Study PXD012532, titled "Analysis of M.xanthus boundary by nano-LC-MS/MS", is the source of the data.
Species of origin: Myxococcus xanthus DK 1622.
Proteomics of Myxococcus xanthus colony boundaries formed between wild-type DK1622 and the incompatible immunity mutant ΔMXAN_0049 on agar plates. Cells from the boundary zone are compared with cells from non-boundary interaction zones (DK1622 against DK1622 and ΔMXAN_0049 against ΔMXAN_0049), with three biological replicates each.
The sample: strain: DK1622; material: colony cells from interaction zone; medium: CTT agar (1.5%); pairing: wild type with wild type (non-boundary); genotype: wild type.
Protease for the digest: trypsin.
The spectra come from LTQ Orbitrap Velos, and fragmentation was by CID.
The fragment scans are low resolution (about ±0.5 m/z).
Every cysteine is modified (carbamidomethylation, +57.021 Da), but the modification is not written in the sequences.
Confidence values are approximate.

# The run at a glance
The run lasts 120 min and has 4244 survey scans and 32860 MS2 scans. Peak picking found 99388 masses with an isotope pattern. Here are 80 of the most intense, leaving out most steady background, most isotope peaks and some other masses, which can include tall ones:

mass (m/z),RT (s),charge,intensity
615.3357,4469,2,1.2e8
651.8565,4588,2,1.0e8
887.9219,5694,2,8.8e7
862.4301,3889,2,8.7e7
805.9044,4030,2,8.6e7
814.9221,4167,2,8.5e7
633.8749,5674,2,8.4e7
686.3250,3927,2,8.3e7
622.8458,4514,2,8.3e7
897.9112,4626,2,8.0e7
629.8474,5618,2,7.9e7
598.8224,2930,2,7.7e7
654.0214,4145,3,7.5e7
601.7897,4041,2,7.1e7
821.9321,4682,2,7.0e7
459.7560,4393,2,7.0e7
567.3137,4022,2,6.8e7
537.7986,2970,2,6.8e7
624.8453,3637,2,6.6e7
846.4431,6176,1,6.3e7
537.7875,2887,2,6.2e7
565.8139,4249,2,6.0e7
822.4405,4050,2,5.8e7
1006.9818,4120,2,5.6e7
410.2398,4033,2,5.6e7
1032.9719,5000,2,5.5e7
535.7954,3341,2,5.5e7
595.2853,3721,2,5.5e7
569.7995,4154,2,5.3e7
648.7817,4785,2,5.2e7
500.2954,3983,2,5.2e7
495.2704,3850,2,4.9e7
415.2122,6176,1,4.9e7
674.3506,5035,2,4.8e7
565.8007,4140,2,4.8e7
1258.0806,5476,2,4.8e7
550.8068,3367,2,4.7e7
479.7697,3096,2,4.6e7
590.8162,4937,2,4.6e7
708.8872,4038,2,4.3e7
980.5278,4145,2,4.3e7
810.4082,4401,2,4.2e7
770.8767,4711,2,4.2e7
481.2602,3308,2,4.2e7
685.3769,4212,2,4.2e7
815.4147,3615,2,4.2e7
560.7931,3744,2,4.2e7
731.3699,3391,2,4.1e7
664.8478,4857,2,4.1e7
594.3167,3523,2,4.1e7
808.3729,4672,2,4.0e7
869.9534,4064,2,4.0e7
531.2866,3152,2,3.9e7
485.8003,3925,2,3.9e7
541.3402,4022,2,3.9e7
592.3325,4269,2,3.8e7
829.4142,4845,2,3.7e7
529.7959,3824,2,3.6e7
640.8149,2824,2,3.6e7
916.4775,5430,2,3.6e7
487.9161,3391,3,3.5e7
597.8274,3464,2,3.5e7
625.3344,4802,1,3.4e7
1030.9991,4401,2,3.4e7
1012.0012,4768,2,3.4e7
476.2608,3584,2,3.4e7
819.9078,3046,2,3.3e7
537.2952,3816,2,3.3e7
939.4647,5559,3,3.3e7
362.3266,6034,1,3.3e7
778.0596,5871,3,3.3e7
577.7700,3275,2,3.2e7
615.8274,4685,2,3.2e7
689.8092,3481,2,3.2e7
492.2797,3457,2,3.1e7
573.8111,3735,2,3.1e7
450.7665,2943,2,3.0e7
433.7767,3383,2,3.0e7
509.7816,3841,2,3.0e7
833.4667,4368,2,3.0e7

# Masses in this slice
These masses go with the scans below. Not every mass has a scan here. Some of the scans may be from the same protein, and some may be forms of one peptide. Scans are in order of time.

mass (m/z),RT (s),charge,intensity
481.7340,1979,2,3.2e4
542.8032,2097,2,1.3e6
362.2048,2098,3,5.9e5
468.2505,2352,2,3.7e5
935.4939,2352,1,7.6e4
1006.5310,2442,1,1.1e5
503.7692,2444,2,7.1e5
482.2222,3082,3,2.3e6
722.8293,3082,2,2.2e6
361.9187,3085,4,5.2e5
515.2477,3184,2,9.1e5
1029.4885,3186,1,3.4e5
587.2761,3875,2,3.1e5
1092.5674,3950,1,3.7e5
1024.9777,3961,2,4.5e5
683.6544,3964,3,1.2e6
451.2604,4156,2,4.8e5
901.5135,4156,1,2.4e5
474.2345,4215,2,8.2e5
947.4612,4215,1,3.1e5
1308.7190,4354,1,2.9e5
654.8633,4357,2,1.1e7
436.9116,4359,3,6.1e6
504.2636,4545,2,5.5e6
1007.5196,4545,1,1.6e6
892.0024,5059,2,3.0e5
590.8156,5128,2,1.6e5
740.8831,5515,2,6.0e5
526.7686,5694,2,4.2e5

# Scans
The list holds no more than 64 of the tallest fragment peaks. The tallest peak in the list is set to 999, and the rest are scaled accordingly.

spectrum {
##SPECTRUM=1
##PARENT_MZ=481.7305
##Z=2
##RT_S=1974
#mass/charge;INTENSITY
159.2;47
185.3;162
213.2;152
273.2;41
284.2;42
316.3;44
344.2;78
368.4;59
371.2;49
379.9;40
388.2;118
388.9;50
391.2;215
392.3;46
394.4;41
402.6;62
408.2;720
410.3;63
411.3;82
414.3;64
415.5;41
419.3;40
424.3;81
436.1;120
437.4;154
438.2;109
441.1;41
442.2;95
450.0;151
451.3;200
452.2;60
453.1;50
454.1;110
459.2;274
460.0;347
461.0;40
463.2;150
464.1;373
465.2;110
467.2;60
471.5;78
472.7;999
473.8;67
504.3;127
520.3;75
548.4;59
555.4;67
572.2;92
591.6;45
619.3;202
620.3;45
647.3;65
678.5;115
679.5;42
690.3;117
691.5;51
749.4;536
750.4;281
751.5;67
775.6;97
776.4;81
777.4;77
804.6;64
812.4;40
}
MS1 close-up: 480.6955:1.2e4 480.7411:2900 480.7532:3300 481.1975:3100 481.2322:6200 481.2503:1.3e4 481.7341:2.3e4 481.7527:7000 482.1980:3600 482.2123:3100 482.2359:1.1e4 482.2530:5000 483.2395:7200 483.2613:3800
Ions assigned: 159.2 -> b2+; 273.2 -> b3+; 344.2 -> b4+; 391.2 -> y3+; 392.3 -> y3+ isotope; 441.1 -> b5-H2O+; 442.2 -> b5-NH3+; 459.2 -> b5+; 472.7 -> prec-H2O++; 504.3 -> y4+; 572.2 -> b6+; 619.3 -> y5+; 620.3 -> y5+ isotope; 690.3 -> y6+; 691.5 -> y6+ isotope
Best hit: TGNADLPM[Oxidation]K
Conf.: fairly high
From: Superoxide dismutase (sodB, Q1D2Y6)

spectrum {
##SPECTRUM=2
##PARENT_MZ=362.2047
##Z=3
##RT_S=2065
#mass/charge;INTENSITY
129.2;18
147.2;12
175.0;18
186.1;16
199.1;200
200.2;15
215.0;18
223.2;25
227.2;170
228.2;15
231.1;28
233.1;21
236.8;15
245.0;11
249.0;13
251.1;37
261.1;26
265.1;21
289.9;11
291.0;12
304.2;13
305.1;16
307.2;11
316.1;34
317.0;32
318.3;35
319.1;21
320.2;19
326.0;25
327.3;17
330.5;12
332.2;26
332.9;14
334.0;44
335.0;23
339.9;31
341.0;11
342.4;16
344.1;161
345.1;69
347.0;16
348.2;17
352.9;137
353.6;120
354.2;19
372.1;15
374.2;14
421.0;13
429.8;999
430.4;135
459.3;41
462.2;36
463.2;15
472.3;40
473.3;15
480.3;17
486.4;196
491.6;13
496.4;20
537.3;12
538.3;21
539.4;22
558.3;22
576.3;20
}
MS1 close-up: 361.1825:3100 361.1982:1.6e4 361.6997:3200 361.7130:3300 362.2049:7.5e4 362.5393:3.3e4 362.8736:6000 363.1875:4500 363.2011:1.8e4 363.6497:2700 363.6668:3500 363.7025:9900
Ions assigned: 199.1 -> a2+; 227.2 -> b2+; 261.1 -> y2+; 332.2 -> y3+; 344.1 -> y6++; 429.8 -> y8++; 486.4 -> y9++; 558.3 -> y5+
Best hit: LLDGKPEANK
Conf.: high
From: Superoxide dismutase (sodB, Q1D2Y6)

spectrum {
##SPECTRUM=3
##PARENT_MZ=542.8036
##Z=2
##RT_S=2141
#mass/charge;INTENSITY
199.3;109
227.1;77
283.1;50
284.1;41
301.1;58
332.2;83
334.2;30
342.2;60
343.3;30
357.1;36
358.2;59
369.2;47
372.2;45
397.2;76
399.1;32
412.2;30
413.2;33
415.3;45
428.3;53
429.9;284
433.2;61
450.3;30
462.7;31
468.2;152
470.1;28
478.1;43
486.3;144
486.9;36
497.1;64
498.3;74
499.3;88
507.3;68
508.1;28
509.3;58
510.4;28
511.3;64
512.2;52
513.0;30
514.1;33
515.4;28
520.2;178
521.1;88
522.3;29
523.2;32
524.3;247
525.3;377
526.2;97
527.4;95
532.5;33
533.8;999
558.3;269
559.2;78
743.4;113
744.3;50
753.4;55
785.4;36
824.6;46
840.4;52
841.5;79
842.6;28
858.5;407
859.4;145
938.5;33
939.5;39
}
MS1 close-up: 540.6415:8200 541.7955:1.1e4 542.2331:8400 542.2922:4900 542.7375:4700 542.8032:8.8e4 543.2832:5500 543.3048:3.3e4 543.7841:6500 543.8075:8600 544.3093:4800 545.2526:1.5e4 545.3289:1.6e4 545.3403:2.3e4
Same neutral mass as scan 2, in a different charge state. Shared peaks include that scan's b2+, y3+, y5+, y8++ and y9++.
Ions assigned: 199.3 -> a2+; 227.1 -> b2+; 332.2 -> y3+; 342.2 -> b3+; 399.1 -> b4+; 429.9 -> y8++; 486.3 -> y9++; 499.3 -> a5+; 509.3 -> b5-H2O+; 527.4 -> b5+; 533.8 -> prec-H2O++; 558.3 -> y5+; 559.2 -> y5+ isotope; 743.4 -> y7+; 744.3 -> y7+ isotope; 753.4 -> b7+; 824.6 -> b8+; 840.4 -> y8-H2O+; 841.5 -> y8-NH3+; 842.6 -> y8-NH3+ isotope; 858.5 -> y8+; 859.4 -> y8+ isotope; 938.5 -> b9+
Best hit: LLDGKPEANK
Conf.: high
From: Superoxide dismutase (sodB, Q1D2Y6)

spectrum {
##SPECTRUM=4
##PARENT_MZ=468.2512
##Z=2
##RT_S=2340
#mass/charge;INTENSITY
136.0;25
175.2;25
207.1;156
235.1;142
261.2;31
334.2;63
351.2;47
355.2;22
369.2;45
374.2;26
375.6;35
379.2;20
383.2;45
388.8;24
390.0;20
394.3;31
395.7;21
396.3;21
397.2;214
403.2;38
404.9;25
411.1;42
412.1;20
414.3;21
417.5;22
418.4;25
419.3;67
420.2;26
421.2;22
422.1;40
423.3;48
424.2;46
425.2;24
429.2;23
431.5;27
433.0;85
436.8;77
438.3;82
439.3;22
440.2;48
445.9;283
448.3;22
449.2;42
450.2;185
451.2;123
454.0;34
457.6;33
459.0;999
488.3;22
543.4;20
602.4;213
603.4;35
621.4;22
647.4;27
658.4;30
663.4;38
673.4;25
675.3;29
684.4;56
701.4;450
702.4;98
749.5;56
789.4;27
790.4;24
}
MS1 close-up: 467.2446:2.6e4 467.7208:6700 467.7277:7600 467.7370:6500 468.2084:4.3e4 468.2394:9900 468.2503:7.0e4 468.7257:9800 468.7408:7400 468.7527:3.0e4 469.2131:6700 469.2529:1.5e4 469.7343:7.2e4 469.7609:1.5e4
Ions assigned: 136.0 -> imm. Y; 207.1 -> a2+; 235.1 -> b2+; 261.2 -> y2+; 334.2 -> b3+; 374.2 -> y3+; 433.0 -> y7++; 448.3 -> b4+; 459.0 -> prec-H2O++; 488.3 -> y4+; 602.4 -> y5+; 603.4 -> y5+ isotope; 658.4 -> b6-NH3+; 675.3 -> b6+; 684.4 -> y6-NH3+; 701.4 -> y6+; 702.4 -> y6+ isotope; 789.4 -> b7+
Best hit: AYVNNLNK
Conf.: high
From: Superoxide dismutase (sodB, Q1D2Y6)

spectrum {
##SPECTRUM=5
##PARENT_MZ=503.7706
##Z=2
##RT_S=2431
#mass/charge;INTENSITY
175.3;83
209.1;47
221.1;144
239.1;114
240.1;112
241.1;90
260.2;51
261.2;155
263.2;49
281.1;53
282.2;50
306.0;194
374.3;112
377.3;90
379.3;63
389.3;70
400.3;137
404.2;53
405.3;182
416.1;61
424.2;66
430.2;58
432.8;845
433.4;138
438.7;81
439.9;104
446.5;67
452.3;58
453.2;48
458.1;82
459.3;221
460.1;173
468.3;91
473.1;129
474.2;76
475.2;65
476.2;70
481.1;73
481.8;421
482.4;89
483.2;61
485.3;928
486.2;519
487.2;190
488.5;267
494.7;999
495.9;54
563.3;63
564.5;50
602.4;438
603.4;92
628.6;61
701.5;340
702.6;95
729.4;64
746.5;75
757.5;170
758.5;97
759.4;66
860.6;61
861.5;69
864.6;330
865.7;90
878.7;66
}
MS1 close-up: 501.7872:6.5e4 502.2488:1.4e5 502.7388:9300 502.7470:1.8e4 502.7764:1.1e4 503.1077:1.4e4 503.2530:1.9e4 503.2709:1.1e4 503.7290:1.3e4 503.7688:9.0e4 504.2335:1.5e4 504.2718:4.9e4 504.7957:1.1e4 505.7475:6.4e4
Against scan 4, the neutral mass is about 71.04 Da heavier. Shared peaks include that scan's y2+, y3+, y4+, y5+, y6+ and y7++. Shifted by that mass: that scan's b3+ to 405.3 (b4+ here), b6+ to 746.5 (b7+ here), b7+ to 860.6 (b8+ here).
Ions assigned: 261.2 -> y2+; 374.3 -> y3+; 377.3 -> a4+; 405.3 -> b4+; 432.8 -> y7++; 468.3 -> y8++; 488.5 -> y4+; 494.7 -> prec-H2O++; 602.4 -> y5+; 603.4 -> y5+ isotope; 701.5 -> y6+; 702.6 -> y6+ isotope; 729.4 -> b7-NH3+; 746.5 -> b7+; 860.6 -> b8+; 864.6 -> y7+; 865.7 -> y7+ isotope
Best hit: AAYVNNLNK
Conf.: high
From: Superoxide dismutase (sodB, Q1D2Y6)

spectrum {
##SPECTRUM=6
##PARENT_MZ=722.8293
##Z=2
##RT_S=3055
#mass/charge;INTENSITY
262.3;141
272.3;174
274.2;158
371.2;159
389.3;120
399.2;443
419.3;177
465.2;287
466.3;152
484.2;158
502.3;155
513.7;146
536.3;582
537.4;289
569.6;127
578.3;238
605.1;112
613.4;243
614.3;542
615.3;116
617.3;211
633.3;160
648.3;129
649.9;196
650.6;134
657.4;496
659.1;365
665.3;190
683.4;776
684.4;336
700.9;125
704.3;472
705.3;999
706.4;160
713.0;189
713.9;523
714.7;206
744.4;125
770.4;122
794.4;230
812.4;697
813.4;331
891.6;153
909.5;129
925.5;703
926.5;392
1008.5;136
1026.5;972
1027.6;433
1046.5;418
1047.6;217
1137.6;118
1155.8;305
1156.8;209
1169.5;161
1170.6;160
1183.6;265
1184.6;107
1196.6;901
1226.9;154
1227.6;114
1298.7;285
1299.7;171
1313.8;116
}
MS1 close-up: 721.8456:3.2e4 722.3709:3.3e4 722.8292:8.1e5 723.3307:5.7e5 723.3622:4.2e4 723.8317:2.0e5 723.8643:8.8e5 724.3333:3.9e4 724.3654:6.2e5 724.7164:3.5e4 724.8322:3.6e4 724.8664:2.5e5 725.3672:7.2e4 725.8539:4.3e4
Ions assigned: 262.3 -> y2+; 399.2 -> y3+; 419.3 -> b4+; 502.3 -> b5-H2O+; 536.3 -> y4+; 578.3 -> y9++; 614.3 -> y10++; 633.3 -> b6+; 649.9 -> b11++; 657.4 -> y11++; 665.3 -> y5-H2O+; 683.4 -> y5+; 684.4 -> y5+ isotope; 713.9 -> prec-H2O++; 744.4 -> b7-H2O+; 794.4 -> y6-H2O+; 812.4 -> y6+; 813.4 -> y6+ isotope; 909.5 -> b8+; 925.5 -> y7+; 926.5 -> y7+ isotope; 1008.5 -> y8-H2O+; 1026.5 -> y8+; 1027.6 -> y8+ isotope; 1046.5 -> b9+; 1047.6 -> b9+ isotope; 1137.6 -> y9-H2O+; 1183.6 -> b10+; 1184.6 -> b10+ isotope; 1298.7 -> b11+; 1299.7 -> b11+ isotope
Best hit: MSAETLEFHHDK
Conf.: high
From: Superoxide dismutase (sodB, Q1D2Y6)

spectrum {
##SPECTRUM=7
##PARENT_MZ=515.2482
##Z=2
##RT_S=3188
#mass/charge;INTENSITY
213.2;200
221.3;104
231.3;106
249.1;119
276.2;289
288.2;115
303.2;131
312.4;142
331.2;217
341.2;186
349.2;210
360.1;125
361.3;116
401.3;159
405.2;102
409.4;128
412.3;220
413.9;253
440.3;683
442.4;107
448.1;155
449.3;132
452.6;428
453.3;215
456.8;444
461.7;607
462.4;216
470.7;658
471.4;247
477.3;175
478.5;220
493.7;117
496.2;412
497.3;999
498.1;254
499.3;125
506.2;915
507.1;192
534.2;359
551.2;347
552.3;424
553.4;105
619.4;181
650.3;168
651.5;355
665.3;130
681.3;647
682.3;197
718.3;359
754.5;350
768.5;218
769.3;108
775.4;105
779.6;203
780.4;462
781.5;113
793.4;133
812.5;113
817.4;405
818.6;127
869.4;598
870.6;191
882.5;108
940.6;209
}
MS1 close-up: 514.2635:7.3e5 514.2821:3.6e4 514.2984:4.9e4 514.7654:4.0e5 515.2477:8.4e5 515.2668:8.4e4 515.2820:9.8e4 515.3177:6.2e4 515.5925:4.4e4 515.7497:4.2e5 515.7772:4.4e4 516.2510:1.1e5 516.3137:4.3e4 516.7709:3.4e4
Ions assigned: 276.2 -> b2+; 331.2 -> y4-H2O+; 349.2 -> y4+; 405.2 -> b3+; 496.2 -> y5+; 506.2 -> prec-H2O++; 534.2 -> b4+; 681.3 -> b5+; 682.3 -> b5+ isotope; 754.5 -> y7+; 768.5 -> b6+; 769.3 -> b6+ isotope; 869.4 -> b7+; 870.6 -> b7+ isotope; 882.5 -> y8+
Best hit: FKEEFSTAA
Conf.: high
From: Superoxide dismutase (sodB, Q1D2Y6)

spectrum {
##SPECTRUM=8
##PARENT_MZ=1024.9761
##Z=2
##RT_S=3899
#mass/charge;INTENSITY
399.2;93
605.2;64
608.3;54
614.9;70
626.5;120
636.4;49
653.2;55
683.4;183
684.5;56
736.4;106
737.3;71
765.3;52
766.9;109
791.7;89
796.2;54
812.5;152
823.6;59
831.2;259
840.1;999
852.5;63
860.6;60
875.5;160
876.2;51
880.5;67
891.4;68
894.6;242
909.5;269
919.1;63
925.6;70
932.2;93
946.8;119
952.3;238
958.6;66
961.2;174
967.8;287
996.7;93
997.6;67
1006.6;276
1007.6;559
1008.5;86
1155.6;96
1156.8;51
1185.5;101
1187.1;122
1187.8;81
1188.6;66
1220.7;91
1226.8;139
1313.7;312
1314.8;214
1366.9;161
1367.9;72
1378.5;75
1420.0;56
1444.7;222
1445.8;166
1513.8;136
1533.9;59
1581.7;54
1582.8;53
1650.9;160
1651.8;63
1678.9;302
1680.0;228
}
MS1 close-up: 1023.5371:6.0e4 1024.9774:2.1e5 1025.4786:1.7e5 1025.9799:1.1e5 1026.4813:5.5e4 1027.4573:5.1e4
Against scan 6, the neutral mass is about 604.29 Da heavier. Recurring here: that scan's y3+, y5+, y6+ and y7+. Moved by the same mass, divided by the ion's charge: that scan's b8+ to 1513.8 (b14+ here), b9+ to 1650.9 (b15+ here), b11++ to 952.3 (b17++ here).
Ions assigned: 399.2 -> y3+; 683.4 -> y5+; 684.5 -> y5+ isotope; 736.4 -> b7+; 791.7 -> y13++; 812.5 -> y6+; 823.6 -> b8+; 831.2 -> y14-H2O++; 840.1 -> y14++; 875.5 -> y15++; 894.6 -> b9+; 925.6 -> y7+; 932.2 -> y16++; 952.3 -> b17++; 958.6 -> y17-H2O++; 967.8 -> y17++; 1155.6 -> y9+; 1226.8 -> y10+; 1313.7 -> y11+; 1314.8 -> y11+ isotope; 1366.9 -> b13+; 1367.9 -> b13+ isotope; 1444.7 -> y12+; 1445.8 -> y12+ isotope; 1513.8 -> b14+; 1581.7 -> y13+; 1582.8 -> y13+ isotope; 1650.9 -> b15+; 1651.8 -> b15+ isotope; 1678.9 -> y14+; 1680.0 -> y14+ isotope
Best hit: DALAPHMSAETLEFHHDK
Conf.: high
From: Superoxide dismutase (sodB, Q1D2Y6)

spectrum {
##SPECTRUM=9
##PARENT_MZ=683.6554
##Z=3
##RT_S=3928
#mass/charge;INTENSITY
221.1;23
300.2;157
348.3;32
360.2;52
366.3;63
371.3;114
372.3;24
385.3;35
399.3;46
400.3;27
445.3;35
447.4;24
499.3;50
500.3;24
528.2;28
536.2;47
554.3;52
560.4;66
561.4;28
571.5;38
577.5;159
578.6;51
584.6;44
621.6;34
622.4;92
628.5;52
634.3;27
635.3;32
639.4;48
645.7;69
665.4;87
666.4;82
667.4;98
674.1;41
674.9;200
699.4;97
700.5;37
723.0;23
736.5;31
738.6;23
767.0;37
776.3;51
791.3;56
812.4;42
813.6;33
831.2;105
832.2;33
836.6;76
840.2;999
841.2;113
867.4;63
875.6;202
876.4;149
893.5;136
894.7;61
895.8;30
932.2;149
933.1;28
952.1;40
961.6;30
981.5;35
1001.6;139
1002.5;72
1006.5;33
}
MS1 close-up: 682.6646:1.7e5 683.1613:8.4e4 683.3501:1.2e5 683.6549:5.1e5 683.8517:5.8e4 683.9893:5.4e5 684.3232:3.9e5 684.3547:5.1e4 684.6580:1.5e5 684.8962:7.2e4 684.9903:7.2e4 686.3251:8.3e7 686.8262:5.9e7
The same neutral mass as scan 8, at another charge and at about the same time. Shared peaks include scan 8's b7+, b17++, y3+, y6+, y14++, y15++ and y16++.
Ions assigned: 300.2 -> b3+; 371.3 -> b4+; 372.3 -> b4+ isotope; 399.3 -> y3+; 577.5 -> a6+; 665.4 -> y5-H2O+; 674.9 -> b13-H2O++; 723.0 -> y12++; 736.5 -> b7+; 812.4 -> y6+; 831.2 -> y14-H2O++; 840.2 -> y14++; 875.6 -> y15++; 932.2 -> y16++; 952.1 -> b17++
Best hit: DALAPHMSAETLEFHHDK
Conf.: high
From: Superoxide dismutase (sodB, Q1D2Y6)

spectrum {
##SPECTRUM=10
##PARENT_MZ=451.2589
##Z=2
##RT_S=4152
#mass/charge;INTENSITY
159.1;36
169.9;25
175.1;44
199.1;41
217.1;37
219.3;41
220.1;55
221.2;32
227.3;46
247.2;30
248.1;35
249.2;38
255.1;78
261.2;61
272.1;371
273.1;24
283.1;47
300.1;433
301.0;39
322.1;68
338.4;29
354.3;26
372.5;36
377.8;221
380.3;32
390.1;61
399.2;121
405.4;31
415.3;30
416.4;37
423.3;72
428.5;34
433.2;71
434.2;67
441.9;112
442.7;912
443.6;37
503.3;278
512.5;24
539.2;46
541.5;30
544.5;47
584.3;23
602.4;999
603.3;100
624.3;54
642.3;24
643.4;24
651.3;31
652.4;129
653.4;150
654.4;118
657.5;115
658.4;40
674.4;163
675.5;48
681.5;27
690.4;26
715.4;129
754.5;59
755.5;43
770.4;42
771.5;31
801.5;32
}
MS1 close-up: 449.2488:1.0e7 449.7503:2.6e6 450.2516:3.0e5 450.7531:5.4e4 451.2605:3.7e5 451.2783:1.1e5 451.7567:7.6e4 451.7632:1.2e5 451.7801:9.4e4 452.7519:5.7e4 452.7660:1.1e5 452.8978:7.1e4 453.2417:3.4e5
Ions assigned: 261.2 -> y3+; 272.1 -> a2+; 300.1 -> b2+; 390.1 -> y4+; 399.2 -> b3+; 503.3 -> y5+; 602.4 -> y6+; 603.3 -> y6+ isotope; 715.4 -> y7+
Best hit: WLVLEGGK
Conf.: high
From: Superoxide dismutase (sodB, Q1D2Y6)

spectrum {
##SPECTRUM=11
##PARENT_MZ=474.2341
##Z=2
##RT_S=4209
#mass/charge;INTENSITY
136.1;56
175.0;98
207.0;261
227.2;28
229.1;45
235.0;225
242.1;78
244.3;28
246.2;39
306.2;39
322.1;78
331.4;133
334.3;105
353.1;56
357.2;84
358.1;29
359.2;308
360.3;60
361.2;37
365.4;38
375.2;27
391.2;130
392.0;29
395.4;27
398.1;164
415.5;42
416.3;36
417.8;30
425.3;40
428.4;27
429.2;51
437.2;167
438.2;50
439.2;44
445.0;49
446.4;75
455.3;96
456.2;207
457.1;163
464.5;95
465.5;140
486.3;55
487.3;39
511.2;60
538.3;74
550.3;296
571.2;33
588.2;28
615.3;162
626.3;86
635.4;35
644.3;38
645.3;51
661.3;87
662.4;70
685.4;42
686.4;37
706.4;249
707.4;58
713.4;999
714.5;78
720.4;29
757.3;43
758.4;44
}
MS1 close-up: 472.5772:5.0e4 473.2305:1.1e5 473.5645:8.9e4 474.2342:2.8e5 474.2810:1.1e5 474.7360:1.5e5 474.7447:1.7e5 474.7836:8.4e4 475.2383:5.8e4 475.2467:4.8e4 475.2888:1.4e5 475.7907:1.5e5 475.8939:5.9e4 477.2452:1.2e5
Ions assigned: 136.1 -> imm. Y; 175.0 -> y1+; 207.0 -> a2+; 235.0 -> b2+; 322.1 -> y2+; 357.2 -> y5++; 398.1 -> b3+; 437.2 -> y3+; 438.2 -> y3+ isotope; 465.5 -> prec-H2O++; 511.2 -> b4+; 550.3 -> y4+; 626.3 -> b5+; 713.4 -> y5+; 714.5 -> y5+ isotope
Best hit: AYYIDFR
Conf.: high
From: Superoxide dismutase (sodB, Q1D2Y6)

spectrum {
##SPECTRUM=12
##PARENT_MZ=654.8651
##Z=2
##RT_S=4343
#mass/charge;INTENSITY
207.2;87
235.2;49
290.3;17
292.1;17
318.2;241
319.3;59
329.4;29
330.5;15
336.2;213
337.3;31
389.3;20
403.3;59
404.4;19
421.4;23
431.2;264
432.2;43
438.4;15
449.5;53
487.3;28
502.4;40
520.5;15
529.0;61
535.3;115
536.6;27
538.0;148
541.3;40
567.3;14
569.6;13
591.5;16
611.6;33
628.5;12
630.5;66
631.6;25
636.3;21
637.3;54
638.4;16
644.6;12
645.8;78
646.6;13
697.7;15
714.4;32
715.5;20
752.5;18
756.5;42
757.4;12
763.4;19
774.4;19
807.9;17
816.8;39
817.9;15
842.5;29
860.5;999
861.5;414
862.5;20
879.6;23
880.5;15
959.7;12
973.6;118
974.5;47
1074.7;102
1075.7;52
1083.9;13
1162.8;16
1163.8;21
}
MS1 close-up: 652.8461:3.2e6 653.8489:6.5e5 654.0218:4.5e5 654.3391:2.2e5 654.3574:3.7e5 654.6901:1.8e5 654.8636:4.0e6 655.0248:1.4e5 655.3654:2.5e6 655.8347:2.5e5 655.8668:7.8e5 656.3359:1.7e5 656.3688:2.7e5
Ions assigned: 207.2 -> a2+; 235.2 -> b2+; 318.2 -> b3-H2O+; 336.2 -> b3+; 431.2 -> b4-H2O+; 487.3 -> y8++; 535.3 -> y4+; 538.0 -> y9++; 611.6 -> y10++; 630.5 -> y5-H2O+; 631.6 -> y5-H2O+ isotope; 756.5 -> b7-H2O+; 757.4 -> b7-H2O+ isotope; 774.4 -> b7+; 842.5 -> y7-H2O+; 860.5 -> y7+; 861.5 -> y7+ isotope; 973.6 -> y8+; 974.5 -> y8+ isotope; 1074.7 -> y9+; 1075.7 -> y9+ isotope
Best hit: SFTLPDLPYKK
Conf.: high
From: Superoxide dismutase (sodB, Q1D2Y6)

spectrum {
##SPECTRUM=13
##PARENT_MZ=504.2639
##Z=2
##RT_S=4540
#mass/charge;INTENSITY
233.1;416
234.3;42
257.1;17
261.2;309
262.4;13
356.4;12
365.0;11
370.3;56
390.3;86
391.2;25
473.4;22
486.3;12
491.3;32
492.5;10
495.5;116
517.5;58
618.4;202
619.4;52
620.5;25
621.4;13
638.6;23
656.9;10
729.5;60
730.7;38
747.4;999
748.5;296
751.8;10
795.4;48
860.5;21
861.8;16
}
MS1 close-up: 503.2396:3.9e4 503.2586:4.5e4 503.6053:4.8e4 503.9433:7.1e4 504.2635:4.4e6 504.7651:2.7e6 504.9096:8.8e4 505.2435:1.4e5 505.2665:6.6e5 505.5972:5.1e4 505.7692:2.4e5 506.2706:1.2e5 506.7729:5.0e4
Ions assigned: 233.1 -> a2+; 261.2 -> b2+; 370.3 -> y3+; 390.3 -> b3+; 391.2 -> b3+ isotope; 473.4 -> b4-H2O+; 491.3 -> b4+; 495.5 -> prec-H2O++; 618.4 -> y5+; 619.4 -> y5+ isotope; 638.6 -> b5+; 729.5 -> y6-H2O+; 747.4 -> y6+; 748.5 -> y6+ isotope; 860.5 -> y7+
Best hit: FIETFLTH
Conf.: high
From: Superoxide dismutase (sodB, Q1D2Y6)

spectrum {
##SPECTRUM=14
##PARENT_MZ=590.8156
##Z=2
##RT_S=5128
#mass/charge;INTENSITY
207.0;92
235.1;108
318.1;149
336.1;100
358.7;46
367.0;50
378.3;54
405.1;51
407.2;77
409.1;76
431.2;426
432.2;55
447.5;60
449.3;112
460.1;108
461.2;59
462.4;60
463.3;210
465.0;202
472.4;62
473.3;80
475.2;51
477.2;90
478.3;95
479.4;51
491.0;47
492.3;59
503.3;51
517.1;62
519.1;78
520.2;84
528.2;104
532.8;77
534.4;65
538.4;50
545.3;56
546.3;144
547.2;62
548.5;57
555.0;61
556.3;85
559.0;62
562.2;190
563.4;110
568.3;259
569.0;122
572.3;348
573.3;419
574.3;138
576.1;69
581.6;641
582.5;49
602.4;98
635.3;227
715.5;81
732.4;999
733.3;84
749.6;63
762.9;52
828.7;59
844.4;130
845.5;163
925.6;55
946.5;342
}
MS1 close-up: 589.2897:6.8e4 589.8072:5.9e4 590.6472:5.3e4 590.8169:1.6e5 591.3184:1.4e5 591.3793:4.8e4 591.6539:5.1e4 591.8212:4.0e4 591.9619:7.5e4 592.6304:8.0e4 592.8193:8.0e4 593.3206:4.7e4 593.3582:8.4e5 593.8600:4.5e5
Relative to scan 12, this peptide measures about 128.10 Da lighter. Recurring here: scan 12's b2+ and b3+. Shifted by that mass: that scan's y4+ to 407.2 (y3+ here), y7+ to 732.4 (y6+ here), y8+ to 845.5 (y7+ here), y9+ to 946.5 (y8+ here).
Ions assigned: 207.0 -> a2+; 235.1 -> b2+; 318.1 -> b3-H2O+; 336.1 -> b3+; 407.2 -> y3+; 431.2 -> b4-H2O+; 449.3 -> b4+; 503.3 -> y4-NH3+; 520.2 -> y4+; 546.3 -> b5+; 547.2 -> b5+ isotope; 581.6 -> prec-H2O++; 635.3 -> y5+; 732.4 -> y6+; 733.3 -> y6+ isotope; 845.5 -> y7+; 946.5 -> y8+
Best hit: SFTLPDLPYK
Conf.: high
From: Superoxide dismutase (sodB, Q1D2Y6)

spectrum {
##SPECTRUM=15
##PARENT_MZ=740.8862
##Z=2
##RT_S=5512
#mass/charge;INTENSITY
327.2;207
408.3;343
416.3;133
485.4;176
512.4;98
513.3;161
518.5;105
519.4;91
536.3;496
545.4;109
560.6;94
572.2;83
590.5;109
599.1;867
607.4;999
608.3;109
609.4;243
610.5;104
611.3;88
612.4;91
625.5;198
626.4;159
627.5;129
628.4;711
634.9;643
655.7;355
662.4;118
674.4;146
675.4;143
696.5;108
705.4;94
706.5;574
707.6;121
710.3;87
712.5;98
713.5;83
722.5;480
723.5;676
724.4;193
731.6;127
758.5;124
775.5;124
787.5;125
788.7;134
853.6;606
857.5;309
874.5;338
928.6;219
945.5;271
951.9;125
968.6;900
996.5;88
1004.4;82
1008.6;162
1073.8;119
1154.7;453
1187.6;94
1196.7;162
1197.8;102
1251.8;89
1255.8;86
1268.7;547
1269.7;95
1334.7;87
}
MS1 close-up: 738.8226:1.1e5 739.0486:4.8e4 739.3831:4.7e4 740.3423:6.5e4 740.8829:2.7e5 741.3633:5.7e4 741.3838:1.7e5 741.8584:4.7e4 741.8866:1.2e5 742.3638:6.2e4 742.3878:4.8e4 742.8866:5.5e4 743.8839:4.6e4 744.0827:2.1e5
Ions assigned: 327.2 -> b3+; 408.3 -> y3+; 485.4 -> a4+; 513.3 -> b4+; 536.3 -> y4+; 607.4 -> y5+; 608.3 -> y5+ isotope; 628.4 -> b5+; 634.9 -> y10++; 706.5 -> y6+; 707.6 -> y6+ isotope; 758.5 -> b6-NH3+; 775.5 -> b6+; 853.6 -> y7+; 874.5 -> b7+; 928.6 -> b8-NH3+; 945.5 -> b8+; 968.6 -> y8+; 1154.7 -> y9+; 1187.6 -> b10+; 1268.7 -> y10+; 1269.7 -> y10+ isotope; 1334.7 -> b11+
Best hit: LVNWDFVAQNFK
Conf.: high
From: Superoxide dismutase (sodB, Q1D2Y6)

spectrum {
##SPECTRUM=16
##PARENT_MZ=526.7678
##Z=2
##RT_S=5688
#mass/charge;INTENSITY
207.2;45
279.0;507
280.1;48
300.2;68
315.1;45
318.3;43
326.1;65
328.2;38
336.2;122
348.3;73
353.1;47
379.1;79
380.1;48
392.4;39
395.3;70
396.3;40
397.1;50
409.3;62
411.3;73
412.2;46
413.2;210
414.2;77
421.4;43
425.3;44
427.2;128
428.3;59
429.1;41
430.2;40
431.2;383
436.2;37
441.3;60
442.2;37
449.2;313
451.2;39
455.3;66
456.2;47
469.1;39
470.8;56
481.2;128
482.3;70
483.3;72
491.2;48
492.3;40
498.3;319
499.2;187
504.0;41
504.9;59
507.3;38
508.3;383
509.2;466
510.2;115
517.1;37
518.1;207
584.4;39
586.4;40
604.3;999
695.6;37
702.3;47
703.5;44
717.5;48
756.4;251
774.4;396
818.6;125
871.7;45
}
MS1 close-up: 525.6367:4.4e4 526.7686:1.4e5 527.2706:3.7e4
Compared with scan 14, the neutral mass is about 128.10 Da lighter. Shared peaks include scan 14's b3+ and b4+. Moved by the same mass: that scan's y3+ to 279.0 (y2+ here), y4+ to 392.4 (y3+ here), y5+ to 507.3 (y4+ here), y6+ to 604.3 (y5+ here), y8+ to 818.6 (y7+ here).
Ions assigned: 207.2 -> a2+; 279.0 -> y2+; 336.2 -> b3+; 392.4 -> y3+; 431.2 -> b4-H2O+; 449.2 -> b4+; 507.3 -> y4+; 518.1 -> prec-H2O++; 586.4 -> y5-H2O+; 604.3 -> y5+; 756.4 -> b7-H2O+; 774.4 -> b7+; 818.6 -> y7+
Best hit: SFTLPDLPY
Conf.: high
From: Superoxide dismutase (sodB, Q1D2Y6)

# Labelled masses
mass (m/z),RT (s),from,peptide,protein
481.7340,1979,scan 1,TGNADLPM[Oxidation]K,sodB
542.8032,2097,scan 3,LLDGKPEANK,sodB
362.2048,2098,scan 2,LLDGKPEANK,sodB
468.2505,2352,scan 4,AYVNNLNK,sodB
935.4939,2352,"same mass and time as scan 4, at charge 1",AYVNNLNK,sodB
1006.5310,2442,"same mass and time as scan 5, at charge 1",AAYVNNLNK,sodB
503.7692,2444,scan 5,AAYVNNLNK,sodB
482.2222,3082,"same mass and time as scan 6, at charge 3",MSAETLEFHHDK,sodB
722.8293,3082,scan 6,MSAETLEFHHDK,sodB
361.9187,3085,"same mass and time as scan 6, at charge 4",MSAETLEFHHDK,sodB
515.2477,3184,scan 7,FKEEFSTAA,sodB
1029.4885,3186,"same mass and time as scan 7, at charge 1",FKEEFSTAA,sodB
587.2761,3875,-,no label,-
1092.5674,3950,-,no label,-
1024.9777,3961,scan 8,DALAPHMSAETLEFHHDK,sodB
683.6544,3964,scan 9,DALAPHMSAETLEFHHDK,sodB
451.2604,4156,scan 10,WLVLEGGK,sodB
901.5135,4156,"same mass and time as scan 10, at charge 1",WLVLEGGK,sodB
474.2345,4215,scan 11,AYYIDFR,sodB
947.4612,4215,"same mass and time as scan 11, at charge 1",AYYIDFR,sodB
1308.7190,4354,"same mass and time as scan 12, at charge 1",SFTLPDLPYKK,sodB
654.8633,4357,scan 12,SFTLPDLPYKK,sodB
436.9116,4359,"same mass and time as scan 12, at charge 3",SFTLPDLPYKK,sodB
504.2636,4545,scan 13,FIETFLTH,sodB
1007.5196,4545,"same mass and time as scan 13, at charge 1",FIETFLTH,sodB
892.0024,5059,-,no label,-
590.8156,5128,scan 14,SFTLPDLPYK,sodB
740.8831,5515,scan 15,LVNWDFVAQNFK,sodB
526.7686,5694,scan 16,SFTLPDLPY,sodB

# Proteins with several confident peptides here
- Scans 1, 2, 3, 4, 5, 6, 7, 8, 9, 10, 11, 12, 13, 14, 15 and 16: 14 peptides of Superoxide dismutase (sodB, Q1D2Y6). These scans cover residues 2-30, 33-51, 107-115, 125-132, 138-146, 161-167 and 173-192 of its 193 residues.